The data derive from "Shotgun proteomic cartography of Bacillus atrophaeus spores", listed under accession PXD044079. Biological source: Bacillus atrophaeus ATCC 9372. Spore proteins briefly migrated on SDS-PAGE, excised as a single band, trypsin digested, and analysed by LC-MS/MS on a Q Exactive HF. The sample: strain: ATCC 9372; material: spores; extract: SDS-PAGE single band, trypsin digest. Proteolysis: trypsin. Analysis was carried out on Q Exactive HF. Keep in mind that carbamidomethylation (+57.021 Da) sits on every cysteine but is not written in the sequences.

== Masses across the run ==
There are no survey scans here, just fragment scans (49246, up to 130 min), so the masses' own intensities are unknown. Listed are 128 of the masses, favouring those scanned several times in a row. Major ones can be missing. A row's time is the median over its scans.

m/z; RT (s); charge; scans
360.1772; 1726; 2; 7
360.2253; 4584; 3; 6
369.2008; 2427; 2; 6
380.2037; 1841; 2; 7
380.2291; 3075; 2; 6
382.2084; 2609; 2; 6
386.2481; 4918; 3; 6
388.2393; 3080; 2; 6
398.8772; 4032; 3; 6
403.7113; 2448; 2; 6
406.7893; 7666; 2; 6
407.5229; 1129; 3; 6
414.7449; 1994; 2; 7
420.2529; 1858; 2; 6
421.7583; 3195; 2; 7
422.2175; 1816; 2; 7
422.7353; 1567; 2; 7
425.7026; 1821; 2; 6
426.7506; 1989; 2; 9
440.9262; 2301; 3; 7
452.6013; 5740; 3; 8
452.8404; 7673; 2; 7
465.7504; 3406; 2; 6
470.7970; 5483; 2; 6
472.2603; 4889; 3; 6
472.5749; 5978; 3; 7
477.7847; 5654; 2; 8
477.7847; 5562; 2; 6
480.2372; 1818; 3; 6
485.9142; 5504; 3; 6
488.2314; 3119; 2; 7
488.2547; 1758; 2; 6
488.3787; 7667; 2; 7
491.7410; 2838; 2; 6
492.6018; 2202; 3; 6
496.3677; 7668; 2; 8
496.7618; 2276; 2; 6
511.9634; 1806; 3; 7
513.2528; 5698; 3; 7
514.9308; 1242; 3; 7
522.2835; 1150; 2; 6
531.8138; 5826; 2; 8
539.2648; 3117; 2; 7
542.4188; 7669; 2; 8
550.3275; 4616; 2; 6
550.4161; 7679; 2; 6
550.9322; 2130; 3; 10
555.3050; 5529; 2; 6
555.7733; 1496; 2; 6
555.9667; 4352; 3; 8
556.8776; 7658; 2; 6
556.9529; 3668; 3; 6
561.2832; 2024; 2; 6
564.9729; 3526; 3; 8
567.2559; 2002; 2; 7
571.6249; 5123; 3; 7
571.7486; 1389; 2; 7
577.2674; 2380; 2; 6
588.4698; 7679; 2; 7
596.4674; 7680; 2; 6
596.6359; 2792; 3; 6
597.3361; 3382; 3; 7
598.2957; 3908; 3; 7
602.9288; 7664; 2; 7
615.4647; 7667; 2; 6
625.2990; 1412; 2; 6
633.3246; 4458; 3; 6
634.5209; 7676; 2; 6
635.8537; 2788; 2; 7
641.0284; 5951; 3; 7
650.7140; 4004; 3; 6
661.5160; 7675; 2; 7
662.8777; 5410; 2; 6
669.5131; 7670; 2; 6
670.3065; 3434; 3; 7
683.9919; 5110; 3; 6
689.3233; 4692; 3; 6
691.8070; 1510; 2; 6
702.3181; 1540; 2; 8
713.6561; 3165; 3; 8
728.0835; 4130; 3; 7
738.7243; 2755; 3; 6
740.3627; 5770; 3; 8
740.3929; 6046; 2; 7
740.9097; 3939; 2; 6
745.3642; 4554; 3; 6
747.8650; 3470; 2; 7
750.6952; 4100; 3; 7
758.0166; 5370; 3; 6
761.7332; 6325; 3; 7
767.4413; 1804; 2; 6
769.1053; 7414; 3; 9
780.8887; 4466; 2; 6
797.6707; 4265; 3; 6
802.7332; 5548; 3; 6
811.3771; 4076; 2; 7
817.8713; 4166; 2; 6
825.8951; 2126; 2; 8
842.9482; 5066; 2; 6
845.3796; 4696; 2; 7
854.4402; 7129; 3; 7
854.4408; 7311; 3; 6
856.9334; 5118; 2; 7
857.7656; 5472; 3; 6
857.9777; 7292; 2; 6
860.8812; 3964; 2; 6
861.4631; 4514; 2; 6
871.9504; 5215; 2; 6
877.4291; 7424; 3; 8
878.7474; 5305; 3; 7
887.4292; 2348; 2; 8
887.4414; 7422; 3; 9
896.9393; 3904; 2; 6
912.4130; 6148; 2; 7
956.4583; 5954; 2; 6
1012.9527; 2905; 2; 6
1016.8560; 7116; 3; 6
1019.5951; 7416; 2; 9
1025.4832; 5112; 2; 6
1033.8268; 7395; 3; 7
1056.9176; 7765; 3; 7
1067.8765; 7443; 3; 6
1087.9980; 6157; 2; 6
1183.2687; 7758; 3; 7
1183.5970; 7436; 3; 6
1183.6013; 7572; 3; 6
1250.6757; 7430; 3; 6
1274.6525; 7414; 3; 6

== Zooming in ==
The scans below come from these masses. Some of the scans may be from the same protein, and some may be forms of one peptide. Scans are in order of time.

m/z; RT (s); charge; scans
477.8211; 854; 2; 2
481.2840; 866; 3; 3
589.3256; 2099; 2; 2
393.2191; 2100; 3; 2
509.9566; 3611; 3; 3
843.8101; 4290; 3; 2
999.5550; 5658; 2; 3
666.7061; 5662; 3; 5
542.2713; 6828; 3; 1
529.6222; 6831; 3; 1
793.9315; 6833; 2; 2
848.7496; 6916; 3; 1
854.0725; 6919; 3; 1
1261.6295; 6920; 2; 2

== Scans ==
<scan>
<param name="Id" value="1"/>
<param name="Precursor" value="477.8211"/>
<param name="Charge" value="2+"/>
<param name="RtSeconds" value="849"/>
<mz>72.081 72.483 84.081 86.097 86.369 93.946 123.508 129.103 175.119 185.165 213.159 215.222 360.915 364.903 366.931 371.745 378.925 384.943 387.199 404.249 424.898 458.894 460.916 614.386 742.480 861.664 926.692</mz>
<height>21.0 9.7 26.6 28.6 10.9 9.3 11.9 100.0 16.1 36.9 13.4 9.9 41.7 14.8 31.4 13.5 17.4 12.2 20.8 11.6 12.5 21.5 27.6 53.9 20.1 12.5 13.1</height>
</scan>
Labelled peaks:
129.103	y1-H2O
614.386	y5
185.165	a2
86.097	Imm-L/I
84.081	Imm-K-NH3
72.081	Imm-V
742.480	y6
371.745	y6^2+
213.159	b2
404.249	y3
Call: VIKPLKEK, 90%

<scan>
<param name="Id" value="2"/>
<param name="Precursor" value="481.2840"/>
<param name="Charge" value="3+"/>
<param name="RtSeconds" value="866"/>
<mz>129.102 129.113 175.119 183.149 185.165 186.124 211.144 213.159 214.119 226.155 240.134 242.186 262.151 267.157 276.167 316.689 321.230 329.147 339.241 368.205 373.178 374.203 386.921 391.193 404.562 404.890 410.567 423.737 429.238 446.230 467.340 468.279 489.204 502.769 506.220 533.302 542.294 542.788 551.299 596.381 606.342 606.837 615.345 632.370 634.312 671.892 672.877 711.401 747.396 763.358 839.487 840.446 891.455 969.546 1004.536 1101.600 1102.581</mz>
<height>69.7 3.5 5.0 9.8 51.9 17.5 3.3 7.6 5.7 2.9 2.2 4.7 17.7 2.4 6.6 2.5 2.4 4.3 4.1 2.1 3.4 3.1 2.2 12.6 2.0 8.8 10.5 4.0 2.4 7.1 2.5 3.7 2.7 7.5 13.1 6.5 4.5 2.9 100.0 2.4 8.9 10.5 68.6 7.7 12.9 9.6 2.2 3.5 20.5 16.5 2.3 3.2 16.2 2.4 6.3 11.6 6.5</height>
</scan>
Relative to scan 1, this peptide measures about 487.20 Da heavier. Recurring here: that scan's b2. Moved by the same mass, divided by the ion's charge: scan 1's y3 to 891.455 (y7 here), y6^2+ to 615.345 (y10^2+ here).
Labelled peaks:
551.299	y9^2+
615.345	y10^2+
185.165	a2
262.151	y2
763.358	y6
891.455	y7
506.220	y4
634.312	y5
391.193	y3
410.567	y10^3+
606.837	y10-NH3^2+
671.892	y11^2+
606.342	y10-H2O^2+
213.159	b2
502.769	y8^2+
446.230	y7^2+
1004.536	y8
175.119	y1
242.186	internal IK
542.294	y9-H2O^2+
339.241	internal IKP
468.279	internal PLKE
129.113	Imm-R
711.401	internal PLKEKD
373.178	y3-H2O
211.144	b4-NH3^2+
226.155	internal KP
542.788	y9-NH3^2+
Call: VIKPLKEKDESR, 99%

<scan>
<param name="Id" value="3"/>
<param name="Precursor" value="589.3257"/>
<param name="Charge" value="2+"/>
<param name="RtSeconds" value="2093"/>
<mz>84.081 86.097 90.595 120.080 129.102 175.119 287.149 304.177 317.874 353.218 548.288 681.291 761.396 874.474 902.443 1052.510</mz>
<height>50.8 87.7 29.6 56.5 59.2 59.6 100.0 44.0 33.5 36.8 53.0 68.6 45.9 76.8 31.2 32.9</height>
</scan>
Labelled peaks:
287.149	b2-NH3
86.097	Imm-L/I
874.474	y8
175.119	y1
120.080	Imm-F
761.396	y7
304.177	b2
Call: FRIVNASNTR, 90%

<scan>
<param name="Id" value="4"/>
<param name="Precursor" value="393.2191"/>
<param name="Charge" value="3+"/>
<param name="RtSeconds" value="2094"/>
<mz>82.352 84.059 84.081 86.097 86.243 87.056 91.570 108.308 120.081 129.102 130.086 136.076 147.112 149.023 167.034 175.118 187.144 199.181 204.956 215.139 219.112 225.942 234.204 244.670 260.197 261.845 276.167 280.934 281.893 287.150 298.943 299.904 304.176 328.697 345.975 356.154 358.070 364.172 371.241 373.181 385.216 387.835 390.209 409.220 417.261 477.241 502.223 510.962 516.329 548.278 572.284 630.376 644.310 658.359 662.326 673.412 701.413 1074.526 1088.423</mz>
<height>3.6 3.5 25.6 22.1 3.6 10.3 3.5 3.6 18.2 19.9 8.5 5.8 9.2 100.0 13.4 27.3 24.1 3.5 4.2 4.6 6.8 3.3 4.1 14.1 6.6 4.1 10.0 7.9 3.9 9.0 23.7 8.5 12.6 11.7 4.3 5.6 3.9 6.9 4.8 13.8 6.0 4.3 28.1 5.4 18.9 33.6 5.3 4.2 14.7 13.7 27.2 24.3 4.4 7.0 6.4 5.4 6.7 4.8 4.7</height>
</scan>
Labelled peaks:
477.241	y4
390.209	y3
175.118	y1
630.376	b5
86.097	Imm-L/I
417.261	b3
120.081	Imm-F
516.329	b4
373.181	y3-NH3
548.278	y5
304.176	b2
87.056	Imm-N
276.167	y2
287.150	b2-NH3
701.413	b6
662.326	y6
673.412	a6
644.310	y6-H2O
Call: FRIVNASNTR, 99%

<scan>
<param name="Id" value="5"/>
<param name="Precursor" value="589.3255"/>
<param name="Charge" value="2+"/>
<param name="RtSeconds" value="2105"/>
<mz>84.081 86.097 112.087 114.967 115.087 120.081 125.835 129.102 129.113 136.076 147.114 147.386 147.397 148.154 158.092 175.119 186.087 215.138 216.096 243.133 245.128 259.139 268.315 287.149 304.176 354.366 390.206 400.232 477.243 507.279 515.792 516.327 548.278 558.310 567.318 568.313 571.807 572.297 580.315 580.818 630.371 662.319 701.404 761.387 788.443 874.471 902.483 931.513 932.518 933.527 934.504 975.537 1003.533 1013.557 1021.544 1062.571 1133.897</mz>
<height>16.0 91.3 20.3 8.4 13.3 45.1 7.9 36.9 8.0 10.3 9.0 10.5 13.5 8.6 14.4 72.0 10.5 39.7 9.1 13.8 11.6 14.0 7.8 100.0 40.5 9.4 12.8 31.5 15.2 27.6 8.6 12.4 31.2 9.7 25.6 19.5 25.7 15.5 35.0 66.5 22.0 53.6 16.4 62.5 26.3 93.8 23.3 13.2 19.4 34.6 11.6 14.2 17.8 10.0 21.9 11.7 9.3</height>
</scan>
Same precursor as scan 3 and at about the same time. The peaks in common include that scan's b2, y1, y7 and y8.
Labelled peaks:
287.149	b2-NH3
874.471	y8
86.097	Imm-L/I
175.119	y1
580.818	p-NH3^2+
761.387	y7
662.319	y6
120.081	Imm-F
304.176	b2
580.315	p-H2O^2+
400.232	b3-NH3
548.278	y5
507.279	y9-NH3^2+
788.443	b7
902.483	b8
630.371	b5
112.087	Imm-R-NH3
1003.533	b9
701.404	b6
477.243	y4
158.092	y1-NH3
975.537	a9
259.139	y2-NH3
390.206	y3
516.327	b4
186.087	internal NA
1013.557	y9-NH3
216.096	internal NT
515.792	y9^2+
129.113	Imm-R
Call: FRIVNASNTR, 99%

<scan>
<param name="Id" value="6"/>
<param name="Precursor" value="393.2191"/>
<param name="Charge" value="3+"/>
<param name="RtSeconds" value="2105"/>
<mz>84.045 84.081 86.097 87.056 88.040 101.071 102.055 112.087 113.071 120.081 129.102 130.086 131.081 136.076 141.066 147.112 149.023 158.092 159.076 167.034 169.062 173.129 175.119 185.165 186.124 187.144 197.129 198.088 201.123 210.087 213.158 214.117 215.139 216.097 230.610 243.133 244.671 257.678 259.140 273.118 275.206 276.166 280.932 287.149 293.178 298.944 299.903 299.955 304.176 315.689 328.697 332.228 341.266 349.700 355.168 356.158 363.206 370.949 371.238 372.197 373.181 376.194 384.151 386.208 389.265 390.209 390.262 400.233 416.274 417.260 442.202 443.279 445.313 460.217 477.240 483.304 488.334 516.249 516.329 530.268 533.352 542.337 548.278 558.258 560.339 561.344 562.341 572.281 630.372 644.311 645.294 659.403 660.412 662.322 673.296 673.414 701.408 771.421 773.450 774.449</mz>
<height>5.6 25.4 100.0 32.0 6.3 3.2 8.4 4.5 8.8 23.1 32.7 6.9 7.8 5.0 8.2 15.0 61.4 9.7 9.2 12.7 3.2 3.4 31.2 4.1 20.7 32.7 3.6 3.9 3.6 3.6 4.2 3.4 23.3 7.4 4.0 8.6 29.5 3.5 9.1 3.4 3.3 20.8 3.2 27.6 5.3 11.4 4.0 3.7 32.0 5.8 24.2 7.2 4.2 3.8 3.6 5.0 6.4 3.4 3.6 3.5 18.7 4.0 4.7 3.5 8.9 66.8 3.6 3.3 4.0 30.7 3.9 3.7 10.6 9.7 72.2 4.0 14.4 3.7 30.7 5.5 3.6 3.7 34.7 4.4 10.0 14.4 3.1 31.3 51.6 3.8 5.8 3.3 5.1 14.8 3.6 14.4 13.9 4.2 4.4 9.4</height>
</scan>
Same precursor as scan 4 and at about the same time. Shared peaks include that scan's b5, b6, y1, y2, y3, y4, y5 and y6.
Labelled peaks:
86.097	Imm-L/I
477.240	y4
390.209	y3
630.372	b5
548.278	y5
87.056	Imm-N
304.176	b2
175.119	y1
417.260	b3
516.329	b4
287.149	b2-NH3
120.081	Imm-F
276.166	y2
186.124	internal VN-CO
373.181	y3-NH3
662.322	y6
488.334	a4
673.414	a6
701.408	b6
158.092	y1-NH3
460.217	y4-NH3
159.076	internal AS
259.140	y2-NH3
389.265	a3
141.066	internal AS-H2O
131.081	internal AS-CO
216.097	internal NT
645.294	y6-NH3
315.689	b5^2+
530.268	y5-H2O
112.087	Imm-R-NH3
213.158	internal IV
771.421	b7-NH3
185.165	internal IV-CO
483.304	internal RIVN
230.610	y4-NH3^2+
198.088	internal NT-H2O
644.311	y6-H2O
386.208	b7-NH3^2+
372.197	y3-H2O
273.118	internal NAS
214.117	internal VN
400.233	b3-NH3
Call: FRIVNASNTR, 99%
Probably mixed in: LEGTNVDLGKK (3+, m/z 391.89): y1 147.112, b2 243.133, y2 275.206, y3 332.228, y4 445.313, y5 560.339, y6 659.403, y7 773.450

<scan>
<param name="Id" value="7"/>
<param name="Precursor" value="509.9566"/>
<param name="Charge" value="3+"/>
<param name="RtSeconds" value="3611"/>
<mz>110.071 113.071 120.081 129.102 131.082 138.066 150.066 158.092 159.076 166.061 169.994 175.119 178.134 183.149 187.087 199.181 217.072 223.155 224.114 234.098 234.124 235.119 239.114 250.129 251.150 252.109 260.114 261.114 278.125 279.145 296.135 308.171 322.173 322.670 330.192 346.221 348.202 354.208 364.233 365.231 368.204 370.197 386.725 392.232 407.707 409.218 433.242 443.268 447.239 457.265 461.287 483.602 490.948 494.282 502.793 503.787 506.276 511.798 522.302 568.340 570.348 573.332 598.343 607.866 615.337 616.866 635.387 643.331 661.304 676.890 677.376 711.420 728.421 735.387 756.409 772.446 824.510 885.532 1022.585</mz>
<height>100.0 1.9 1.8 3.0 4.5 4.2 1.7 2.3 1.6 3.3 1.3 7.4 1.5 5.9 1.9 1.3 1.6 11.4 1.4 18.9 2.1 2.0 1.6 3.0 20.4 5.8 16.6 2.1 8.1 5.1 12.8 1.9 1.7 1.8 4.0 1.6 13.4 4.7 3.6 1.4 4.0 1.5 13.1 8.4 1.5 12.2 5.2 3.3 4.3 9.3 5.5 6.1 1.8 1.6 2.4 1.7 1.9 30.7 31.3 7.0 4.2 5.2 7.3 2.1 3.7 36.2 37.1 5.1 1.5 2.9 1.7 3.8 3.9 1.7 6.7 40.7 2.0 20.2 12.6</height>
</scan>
Labelled peaks:
110.071	Imm-H
772.446	y6
635.387	y5
616.866	y10^2+
522.302	y4
511.798	y8^2+
251.150	internal IH
885.532	y7
348.202	internal HPI
386.725	y6^2+
296.135	b3
1022.585	y8
409.218	y3
223.155	internal IH-CO
457.265	y11^3+
278.125	b3-H2O
175.119	y1
598.343	internal PIHLH
568.340	y9^2+
756.409	b7
461.287	internal PIHL
643.331	b6
131.082	a2
447.239	b8^2+
728.421	a7
615.337	a6
364.233	internal IHL
443.268	y7^2+
676.890	y11-NH3^2+
502.793	y8-H2O^2+
158.092	y1-NH3
607.866	y10-H2O^2+
235.119	internal HP
506.276	b5
490.948	y12^3+
120.081	Imm-F
503.787	b9^2+
677.376	b12^2+
322.173	b6^2+
239.114	internal TH
159.076	b2
Call: GTHPIHLHLISFR, 99%

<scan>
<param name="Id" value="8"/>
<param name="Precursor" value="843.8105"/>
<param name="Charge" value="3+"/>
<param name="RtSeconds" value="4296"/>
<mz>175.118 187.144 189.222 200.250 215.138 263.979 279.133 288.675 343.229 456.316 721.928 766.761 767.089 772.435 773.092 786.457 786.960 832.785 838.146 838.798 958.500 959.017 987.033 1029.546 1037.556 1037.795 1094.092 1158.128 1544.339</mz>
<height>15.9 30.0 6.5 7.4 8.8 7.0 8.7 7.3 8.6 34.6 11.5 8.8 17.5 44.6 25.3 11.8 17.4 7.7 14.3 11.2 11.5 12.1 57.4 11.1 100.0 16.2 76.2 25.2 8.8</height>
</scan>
Labelled peaks:
1037.556	y18^2+
1094.092	y19^2+
987.033	y17^2+
456.316	b4
187.144	a2
1158.128	y20^2+
786.960	y13^2+ M+1
175.118	y1
838.146	p-NH3^3+
786.457	y13^2+
721.928	y12^2+
215.138	b2
343.229	b3
Call: TLKLTGTQDEYGRPVLLLNNKR, 90%

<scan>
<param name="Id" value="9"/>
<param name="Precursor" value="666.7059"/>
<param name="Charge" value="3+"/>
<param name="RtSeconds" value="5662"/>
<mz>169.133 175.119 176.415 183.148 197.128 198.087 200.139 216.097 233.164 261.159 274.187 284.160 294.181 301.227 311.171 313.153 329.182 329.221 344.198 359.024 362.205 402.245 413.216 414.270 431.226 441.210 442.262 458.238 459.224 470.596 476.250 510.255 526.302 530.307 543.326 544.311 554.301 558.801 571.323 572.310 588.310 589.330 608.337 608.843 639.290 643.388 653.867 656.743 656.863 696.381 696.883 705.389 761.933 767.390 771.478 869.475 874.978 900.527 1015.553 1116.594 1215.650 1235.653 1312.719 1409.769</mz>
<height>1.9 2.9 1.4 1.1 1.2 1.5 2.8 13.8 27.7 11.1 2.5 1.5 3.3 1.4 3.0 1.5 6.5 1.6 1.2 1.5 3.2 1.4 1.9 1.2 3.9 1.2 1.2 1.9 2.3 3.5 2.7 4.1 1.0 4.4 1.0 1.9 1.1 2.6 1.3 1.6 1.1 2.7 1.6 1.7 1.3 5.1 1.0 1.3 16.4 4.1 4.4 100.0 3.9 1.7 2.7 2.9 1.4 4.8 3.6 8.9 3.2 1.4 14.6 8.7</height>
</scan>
Labelled peaks:
705.389	y12^2+
233.164	a2
656.863	y11^2+
1312.719	y11
216.097	internal TN
261.159	b2
1116.594	y9
1409.769	y12
329.182	internal LTN
643.388	y5
900.527	y7
696.883	y12-NH3^2+
530.307	y4
510.255	internal PPVTD
696.381	y12-H2O^2+
761.933	y13^2+
1015.553	y8
294.181	internal PPV
362.205	b3
311.171	internal LTN-H2O
869.475	y15^2+
175.119	y1
476.250	b4
589.330	b5
771.478	y6
558.801	y9^2+
459.224	b4-NH3
169.133	internal PV-CO
458.238	b4-H2O
608.843	y10^2+ M+1
572.310	b5-NH3
608.337	y10^2+
198.087	internal TN-H2O
402.245	y3
571.323	b5-H2O
197.128	internal PV
442.262	internal LTNL
344.198	b3-H2O
Call: FLTNLPPVTDEKIQNLR, 99%

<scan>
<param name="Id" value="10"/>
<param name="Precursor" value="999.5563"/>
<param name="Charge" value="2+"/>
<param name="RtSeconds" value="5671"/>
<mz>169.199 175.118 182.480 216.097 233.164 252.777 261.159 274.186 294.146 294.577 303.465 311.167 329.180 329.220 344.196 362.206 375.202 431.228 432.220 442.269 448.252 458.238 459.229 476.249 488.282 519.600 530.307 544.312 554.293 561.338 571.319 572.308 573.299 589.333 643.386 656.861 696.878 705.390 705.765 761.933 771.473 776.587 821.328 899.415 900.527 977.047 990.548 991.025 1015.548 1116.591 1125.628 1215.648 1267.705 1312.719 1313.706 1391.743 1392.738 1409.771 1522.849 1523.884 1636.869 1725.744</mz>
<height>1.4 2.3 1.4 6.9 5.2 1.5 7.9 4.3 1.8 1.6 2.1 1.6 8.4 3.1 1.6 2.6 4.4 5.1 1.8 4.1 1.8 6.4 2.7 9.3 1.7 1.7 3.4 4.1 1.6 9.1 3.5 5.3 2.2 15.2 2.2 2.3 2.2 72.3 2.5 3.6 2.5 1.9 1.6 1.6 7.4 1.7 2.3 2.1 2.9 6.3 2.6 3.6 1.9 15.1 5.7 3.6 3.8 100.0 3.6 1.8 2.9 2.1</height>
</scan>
Same neutral mass as scan 9, at another charge and at about the same time. The peaks in common include that scan's y7, y8, y9, y11, y11^2+, y12, y12^2+ and y13^2+.
Labelled peaks:
1409.771	y12
705.390	y12^2+
589.333	b5
1312.719	y11
476.249	b4
561.338	a5
329.180	internal LTN
261.159	b2
900.527	y7
216.097	internal TN
458.238	b4-H2O
1116.591	y9
572.308	b5-NH3
233.164	a2
1392.738	y12-NH3
761.933	y13^2+
1522.849	y13
571.319	b5-H2O
530.307	y4
1015.548	y8
362.206	b3
990.548	p-H2O^2+
656.861	y11^2+
175.118	y1
696.878	y12-NH3^2+
643.386	y5
448.252	a4
344.196	b3-H2O
Call: FLTNLPPVTDEKIQNLR, 99%

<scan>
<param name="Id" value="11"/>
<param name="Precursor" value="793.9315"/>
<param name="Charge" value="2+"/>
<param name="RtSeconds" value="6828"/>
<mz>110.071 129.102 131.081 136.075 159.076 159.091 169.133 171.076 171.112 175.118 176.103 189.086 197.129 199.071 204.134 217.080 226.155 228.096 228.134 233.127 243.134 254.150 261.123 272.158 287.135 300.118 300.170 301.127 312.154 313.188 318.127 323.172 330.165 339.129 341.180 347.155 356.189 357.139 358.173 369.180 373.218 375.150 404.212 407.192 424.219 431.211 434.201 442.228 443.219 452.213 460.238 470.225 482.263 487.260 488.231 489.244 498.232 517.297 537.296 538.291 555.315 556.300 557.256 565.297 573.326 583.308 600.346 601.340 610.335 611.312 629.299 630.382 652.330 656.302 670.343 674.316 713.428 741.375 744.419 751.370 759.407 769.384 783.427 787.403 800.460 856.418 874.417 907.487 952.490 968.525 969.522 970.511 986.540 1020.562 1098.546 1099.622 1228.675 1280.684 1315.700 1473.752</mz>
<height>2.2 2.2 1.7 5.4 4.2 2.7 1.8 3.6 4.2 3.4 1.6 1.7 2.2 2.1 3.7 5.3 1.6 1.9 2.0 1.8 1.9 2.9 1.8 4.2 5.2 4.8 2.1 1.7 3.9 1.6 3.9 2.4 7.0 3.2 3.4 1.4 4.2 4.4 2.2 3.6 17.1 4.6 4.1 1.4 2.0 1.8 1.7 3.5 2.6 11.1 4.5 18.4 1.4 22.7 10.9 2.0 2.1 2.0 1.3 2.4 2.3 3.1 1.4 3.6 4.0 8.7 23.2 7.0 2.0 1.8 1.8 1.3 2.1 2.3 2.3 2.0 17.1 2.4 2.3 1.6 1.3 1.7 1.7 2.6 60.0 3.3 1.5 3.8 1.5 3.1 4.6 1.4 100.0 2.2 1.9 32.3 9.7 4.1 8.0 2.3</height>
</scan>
Labelled peaks:
986.540	y8
800.460	y7
1099.622	y9
600.346	y5
487.260	y4
470.225	b5-H2O
713.428	y6
373.218	y3
488.231	b5
1228.675	y10
583.308	b6-H2O
1315.700	y11
330.165	internal SEI
217.080	internal SE
300.118	internal TSE-H2O
375.150	internal GTSE
460.238	a5
356.189	y3-NH3
171.112	b2
272.158	b3
318.127	internal TSE
312.154	internal SEI-H2O
171.076	internal TS-H2O
175.118	y1
341.180	b4-H2O
856.418	b8-H2O
968.525	y8-H2O
254.150	b3-H2O
159.091	Imm-W
787.403	b7
1473.752	y13
199.071	internal SE-H2O
300.170	internal IW
228.134	internal IN
243.134	internal EI
431.211	internal TSEI
783.427	y7-NH3
769.384	b7-H2O
189.086	internal TS
874.417	b8
759.407	a7
Call: LGTSEIWSIINPTR, 99%
Probably mixed in: TGQAPVIHYMPYLYNLIAEGK (3+, m/z 793.41): b2 159.076, y2 204.134, b3 287.135, b4 358.173, y4 404.212, y5 517.297, y6 630.382, y7 744.419, y8 907.487, y11 1280.684

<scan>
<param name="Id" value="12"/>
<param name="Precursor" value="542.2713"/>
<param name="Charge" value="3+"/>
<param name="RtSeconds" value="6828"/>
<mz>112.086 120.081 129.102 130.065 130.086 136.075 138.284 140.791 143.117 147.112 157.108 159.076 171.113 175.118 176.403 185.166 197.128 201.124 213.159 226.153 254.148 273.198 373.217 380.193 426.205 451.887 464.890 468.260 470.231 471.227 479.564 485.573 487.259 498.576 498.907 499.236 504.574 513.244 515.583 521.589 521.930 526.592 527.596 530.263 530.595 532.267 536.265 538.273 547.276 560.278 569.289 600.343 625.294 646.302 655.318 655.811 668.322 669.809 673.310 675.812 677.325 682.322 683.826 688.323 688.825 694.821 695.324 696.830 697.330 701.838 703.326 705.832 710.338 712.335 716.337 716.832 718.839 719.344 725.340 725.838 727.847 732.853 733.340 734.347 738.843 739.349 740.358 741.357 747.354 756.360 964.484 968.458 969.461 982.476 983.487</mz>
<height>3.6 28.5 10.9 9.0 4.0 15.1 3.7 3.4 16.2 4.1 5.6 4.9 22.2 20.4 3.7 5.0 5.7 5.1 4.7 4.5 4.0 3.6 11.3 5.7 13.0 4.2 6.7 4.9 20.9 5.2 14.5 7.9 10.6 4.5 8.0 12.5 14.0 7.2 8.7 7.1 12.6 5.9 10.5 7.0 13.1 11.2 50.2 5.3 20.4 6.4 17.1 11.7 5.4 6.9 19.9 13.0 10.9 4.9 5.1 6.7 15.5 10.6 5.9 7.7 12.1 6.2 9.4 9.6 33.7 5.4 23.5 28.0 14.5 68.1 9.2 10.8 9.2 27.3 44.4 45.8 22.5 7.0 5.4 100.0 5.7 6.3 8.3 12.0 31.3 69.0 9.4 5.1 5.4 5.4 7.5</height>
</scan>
Against scan 11, the neutral mass is about 37.94 Da heavier. Shared peaks include scan 11's b2, y1, y3, y4 and y5.
Labelled peaks:
756.360	y13^2+
536.265	p-H2O^3+
747.354	y13-H2O^2+
727.847	y12^2+
171.113	b2
470.231	y4-NH3
175.118	y1
143.117	a2
677.325	y11^2+
504.574	y13^3+
600.343	y5
373.217	y3
668.322	y11-H2O^2+
487.259	y4
718.839	y12-H2O^2+
157.108	y1-H2O
625.294	y10-NH3^2+
451.887	y11^3+
254.148	b3-H2O
112.086	Imm-R-NH3
Call: LGTSEIWSIINPTR and a calcium ion in place of two protons (+37.947 Da), position not fixed by the fragments, 90%

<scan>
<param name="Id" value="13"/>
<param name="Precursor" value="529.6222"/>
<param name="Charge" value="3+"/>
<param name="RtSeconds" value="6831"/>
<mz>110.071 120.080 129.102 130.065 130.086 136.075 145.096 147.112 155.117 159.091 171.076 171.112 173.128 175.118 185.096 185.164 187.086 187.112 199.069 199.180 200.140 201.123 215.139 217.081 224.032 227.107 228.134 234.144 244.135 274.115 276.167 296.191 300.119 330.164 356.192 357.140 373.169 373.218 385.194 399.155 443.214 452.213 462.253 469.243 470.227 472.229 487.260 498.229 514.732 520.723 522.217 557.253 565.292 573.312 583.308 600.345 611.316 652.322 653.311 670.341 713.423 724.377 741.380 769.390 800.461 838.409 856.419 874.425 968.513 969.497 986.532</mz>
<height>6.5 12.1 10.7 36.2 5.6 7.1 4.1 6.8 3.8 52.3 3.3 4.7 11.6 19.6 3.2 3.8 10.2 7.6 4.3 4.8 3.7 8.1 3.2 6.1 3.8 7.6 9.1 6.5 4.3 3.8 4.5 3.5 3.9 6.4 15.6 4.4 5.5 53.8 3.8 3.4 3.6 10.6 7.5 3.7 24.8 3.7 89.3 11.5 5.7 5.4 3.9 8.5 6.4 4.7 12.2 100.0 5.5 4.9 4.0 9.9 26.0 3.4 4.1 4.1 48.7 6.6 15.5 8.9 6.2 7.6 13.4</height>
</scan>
The same neutral mass as scan 11, in a different charge state and at about the same time. Shared peaks include scan 11's b8, y1, y3, y4, y5, y6, y7 and y8.
Labelled peaks:
600.345	y5
487.260	y4
373.218	y3
159.091	Imm-W
800.461	y7
713.423	y6
470.227	b5-H2O
175.118	y1
356.192	y3-NH3
856.419	b8-H2O
986.532	y8
583.308	b6-H2O
173.128	internal SI-CO
228.134	internal IN
874.425	b8
201.123	internal SI
187.112	y3^2+
969.497	b9-H2O
330.164	internal SEI
968.513	y8-H2O
217.081	internal SE
171.112	b2
276.167	y2
244.135	y4^2+
199.069	internal SE-H2O
769.390	b7-H2O
469.243	y4-H2O
200.140	internal IN-CO
Call: LGTSEIWSIINPTR, 99%

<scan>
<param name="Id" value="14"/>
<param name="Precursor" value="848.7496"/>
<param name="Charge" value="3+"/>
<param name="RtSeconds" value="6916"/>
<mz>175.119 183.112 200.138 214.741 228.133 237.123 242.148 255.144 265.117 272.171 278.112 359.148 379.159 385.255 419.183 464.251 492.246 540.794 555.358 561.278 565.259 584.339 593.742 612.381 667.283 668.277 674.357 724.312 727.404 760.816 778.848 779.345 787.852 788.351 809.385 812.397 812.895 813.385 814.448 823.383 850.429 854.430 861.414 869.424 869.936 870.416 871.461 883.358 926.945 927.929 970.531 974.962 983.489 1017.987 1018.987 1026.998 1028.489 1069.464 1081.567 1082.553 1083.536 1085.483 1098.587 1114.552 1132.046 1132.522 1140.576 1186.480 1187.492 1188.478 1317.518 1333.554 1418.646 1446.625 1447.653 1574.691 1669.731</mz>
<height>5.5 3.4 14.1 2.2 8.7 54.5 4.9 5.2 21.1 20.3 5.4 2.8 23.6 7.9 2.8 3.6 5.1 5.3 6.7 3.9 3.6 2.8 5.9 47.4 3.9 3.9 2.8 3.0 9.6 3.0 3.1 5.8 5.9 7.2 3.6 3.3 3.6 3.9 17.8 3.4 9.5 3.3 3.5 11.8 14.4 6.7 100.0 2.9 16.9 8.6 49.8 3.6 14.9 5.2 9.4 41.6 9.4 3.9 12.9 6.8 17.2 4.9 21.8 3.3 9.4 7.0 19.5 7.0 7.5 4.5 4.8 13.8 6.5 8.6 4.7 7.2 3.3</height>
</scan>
Labelled peaks:
871.461	y9
237.123	a2
970.531	y10
612.381	y6
1026.998	y20^2+
379.159	b3
1098.587	y11
265.117	b2
272.171	y2
1140.576	y22^2+
814.448	y8
1083.536	y21^2+
926.945	y18^2+
983.489	y19^2+
200.138	internal NL-CO
1333.554	b12
1081.567	y11-NH3
869.424	y17^2+
727.404	y7
1132.046	y22-NH3^2+
228.133	internal NL
1446.625	b13
385.255	y3
1187.492	b11 M+1
1574.691	b14
1186.480	b11
555.358	y5
1418.646	a13
175.119	y1
278.112	internal YN
540.794	y11-H2O^2+
1017.987	y20-H2O^2+
255.144	y2-NH3
492.246	b4
242.148	internal LQ
561.278	b5-H2O
812.895	y16^2+ M+1
974.962	y19-NH3^2+
464.251	a4
812.397	y16^2+
854.430	y9-NH3
674.357	b6-H2O
Call: TYNLSLDNGGEFLQVGSDGGLLPR and a sodium ion in place of a proton (+21.982 Da), position not fixed by the fragments, 90%

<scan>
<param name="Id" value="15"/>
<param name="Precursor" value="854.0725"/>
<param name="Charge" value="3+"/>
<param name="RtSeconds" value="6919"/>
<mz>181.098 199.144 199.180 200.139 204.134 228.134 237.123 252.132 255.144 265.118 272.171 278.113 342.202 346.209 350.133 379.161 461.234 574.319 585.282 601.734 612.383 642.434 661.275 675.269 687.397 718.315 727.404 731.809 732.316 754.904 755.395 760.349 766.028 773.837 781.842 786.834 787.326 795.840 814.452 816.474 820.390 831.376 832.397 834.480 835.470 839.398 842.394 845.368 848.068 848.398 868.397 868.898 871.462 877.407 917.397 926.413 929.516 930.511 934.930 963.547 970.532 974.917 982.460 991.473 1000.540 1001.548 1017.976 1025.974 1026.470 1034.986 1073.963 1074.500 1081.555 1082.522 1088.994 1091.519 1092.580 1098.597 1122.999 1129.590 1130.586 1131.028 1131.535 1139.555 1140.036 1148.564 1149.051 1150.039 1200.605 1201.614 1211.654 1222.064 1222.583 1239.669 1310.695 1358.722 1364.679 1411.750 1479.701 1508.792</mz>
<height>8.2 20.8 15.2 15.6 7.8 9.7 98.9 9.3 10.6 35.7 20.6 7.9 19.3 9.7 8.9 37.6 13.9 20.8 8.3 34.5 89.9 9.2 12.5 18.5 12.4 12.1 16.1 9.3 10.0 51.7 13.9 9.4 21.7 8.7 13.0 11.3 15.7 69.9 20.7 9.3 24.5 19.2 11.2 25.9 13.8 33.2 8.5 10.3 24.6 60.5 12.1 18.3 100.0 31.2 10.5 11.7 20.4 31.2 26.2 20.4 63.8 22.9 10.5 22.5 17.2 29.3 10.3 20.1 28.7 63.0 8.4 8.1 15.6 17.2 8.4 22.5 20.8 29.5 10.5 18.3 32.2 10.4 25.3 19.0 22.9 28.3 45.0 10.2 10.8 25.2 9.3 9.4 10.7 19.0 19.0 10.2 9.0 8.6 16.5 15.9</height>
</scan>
Against scan 14, the neutral mass is about 15.97 Da heavier. The peaks in common include scan 14's b3, y2, y6, y7, y8, y9, y10 and y11. Moved by the same mass, divided by the ion's charge: that scan's y16^2+ to 820.390, y17^2+ to 877.407, y18^2+ to 934.930, y19^2+ to 991.473, y20^2+ to 1034.986.
Labelled peaks:
871.462	y9
237.123	a2
612.383	y6
970.532	y10
1034.986	y20^2+
848.398	p-NH3^3+
379.161	b3
265.118	b2
877.407	y17^2+
1098.597	y11
1026.470	y20-NH3^2+
1148.564	y22^2+
934.930	y18^2+
848.068	p-H2O^3+
820.390	y16^2+
1140.036	y22-NH3^2+
1091.519	y21^2+
991.473	y19^2+
814.452	y8
272.171	y2
1025.974	y20-H2O^2+
1139.555	y22-H2O^2+
868.898	y17-NH3^2+
1082.522	y21-H2O^2+
727.404	y7
200.139	internal NL-CO
1081.555	y11-NH3
868.397	y17-H2O^2+
926.413	y18-NH3^2+
255.144	y2-NH3
982.460	y19-H2O^2+
1358.722	y13
228.134	internal NL
1211.654	y12
278.113	internal YN
Call: TYNLSLDNGGEFLQVGSDGGLLPR plus a calcium ion in place of two protons (+37.947 Da), site not determined, 90%

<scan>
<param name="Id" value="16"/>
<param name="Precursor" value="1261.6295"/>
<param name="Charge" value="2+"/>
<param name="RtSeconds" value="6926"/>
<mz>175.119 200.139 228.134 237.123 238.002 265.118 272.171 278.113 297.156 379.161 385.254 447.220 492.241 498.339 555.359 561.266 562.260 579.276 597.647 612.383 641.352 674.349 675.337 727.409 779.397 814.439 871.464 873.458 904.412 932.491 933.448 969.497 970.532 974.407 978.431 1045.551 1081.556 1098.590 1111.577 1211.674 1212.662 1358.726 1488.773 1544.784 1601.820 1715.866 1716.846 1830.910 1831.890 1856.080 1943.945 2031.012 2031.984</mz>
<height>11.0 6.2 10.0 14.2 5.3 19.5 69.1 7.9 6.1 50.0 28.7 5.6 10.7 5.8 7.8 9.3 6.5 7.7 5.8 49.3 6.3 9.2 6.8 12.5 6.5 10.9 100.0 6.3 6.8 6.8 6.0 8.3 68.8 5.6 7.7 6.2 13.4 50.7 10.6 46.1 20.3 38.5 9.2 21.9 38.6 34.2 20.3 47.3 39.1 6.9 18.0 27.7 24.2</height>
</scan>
Relative to scan 14, this peptide measures about 21.98 Da lighter. Recurring here: scan 14's y3, y5, y6, y7, y8, y9, y10 and y11.
Labelled peaks:
871.464	y9
272.171	y2
970.532	y10
1098.590	y11
379.161	b3
612.383	y6
1830.910	y18
1211.674	y12
1601.820	y16
1358.726	y13
1715.866	y17
385.254	y3
2031.012	y20
265.118	b2
237.123	a2
1081.556	y11-NH3
727.409	y7
175.119	y1
814.439	y8
492.241	b4
228.134	internal NL
561.266	b5-H2O
674.349	b6-H2O
278.113	internal YN
555.359	y5
579.276	b5
904.412	b8-NH3
675.337	b6-NH3
200.139	internal NL-CO
498.339	y4
447.220	internal GEFL
Call: TYNLSLDNGGEFLQVGSDGGLLPR, 99%

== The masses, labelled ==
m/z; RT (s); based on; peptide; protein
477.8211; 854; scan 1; VIKPLKEK; Spore copper-dependent laccase (Outer coat) (A0ABN3Z8T9)
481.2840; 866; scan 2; VIKPLKEKDESR; Spore copper-dependent laccase (Outer coat) (A0ABN3Z8T9)
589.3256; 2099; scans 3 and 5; FRIVNASNTR; Spore copper-dependent laccase (Outer coat) (A0ABN3Z8T9)
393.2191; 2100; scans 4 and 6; FRIVNASNTR; Spore copper-dependent laccase (Outer coat) (A0ABN3Z8T9)
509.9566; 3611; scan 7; GTHPIHLHLISFR; Spore copper-dependent laccase (Outer coat) (A0ABN3Z8T9)
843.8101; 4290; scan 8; TLKLTGTQDEYGRPVLLLNNKR; Spore copper-dependent laccase (Outer coat) (A0ABN3Z8T9)
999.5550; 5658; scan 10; FLTNLPPVTDEKIQNLR; Spore copper-dependent laccase (Outer coat) (A0ABN3Z8T9)
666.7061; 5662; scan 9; FLTNLPPVTDEKIQNLR; Spore copper-dependent laccase (Outer coat) (A0ABN3Z8T9)
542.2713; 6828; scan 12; LGTSEIWSIINPTR, carrying a calcium ion in place of two protons (+37.947 Da) at an undetermined site; Spore copper-dependent laccase (Outer coat) (A0ABN3Z8T9)
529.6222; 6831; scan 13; LGTSEIWSIINPTR; Spore copper-dependent laccase (Outer coat) (A0ABN3Z8T9)
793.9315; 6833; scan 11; LGTSEIWSIINPTR; Spore copper-dependent laccase (Outer coat) (A0ABN3Z8T9)
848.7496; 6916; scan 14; TYNLSLDNGGEFLQVGSDGGLLPR and a sodium ion in place of a proton (+21.982 Da), position not fixed by the fragments; Spore copper-dependent laccase (Outer coat) (A0ABN3Z8T9)
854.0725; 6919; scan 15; TYNLSLDNGGEFLQVGSDGGLLPR plus a calcium ion in place of two protons (+37.947 Da), site not determined; Spore copper-dependent laccase (Outer coat) (A0ABN3Z8T9)
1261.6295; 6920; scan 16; TYNLSLDNGGEFLQVGSDGGLLPR; Spore copper-dependent laccase (Outer coat) (A0ABN3Z8T9)

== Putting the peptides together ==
- Scans 1, 2, 3, 4, 5, 6, 7, 8, 9, 10, 11, 12, 13, 14, 15 and 16: 8 peptides of Spore copper-dependent laccase (Outer coat) (BATR1942_00660, A0ABN3Z8T9). These scans cover residues 252-285, 339-350, 354-392 and 403-429 of its 513 residues.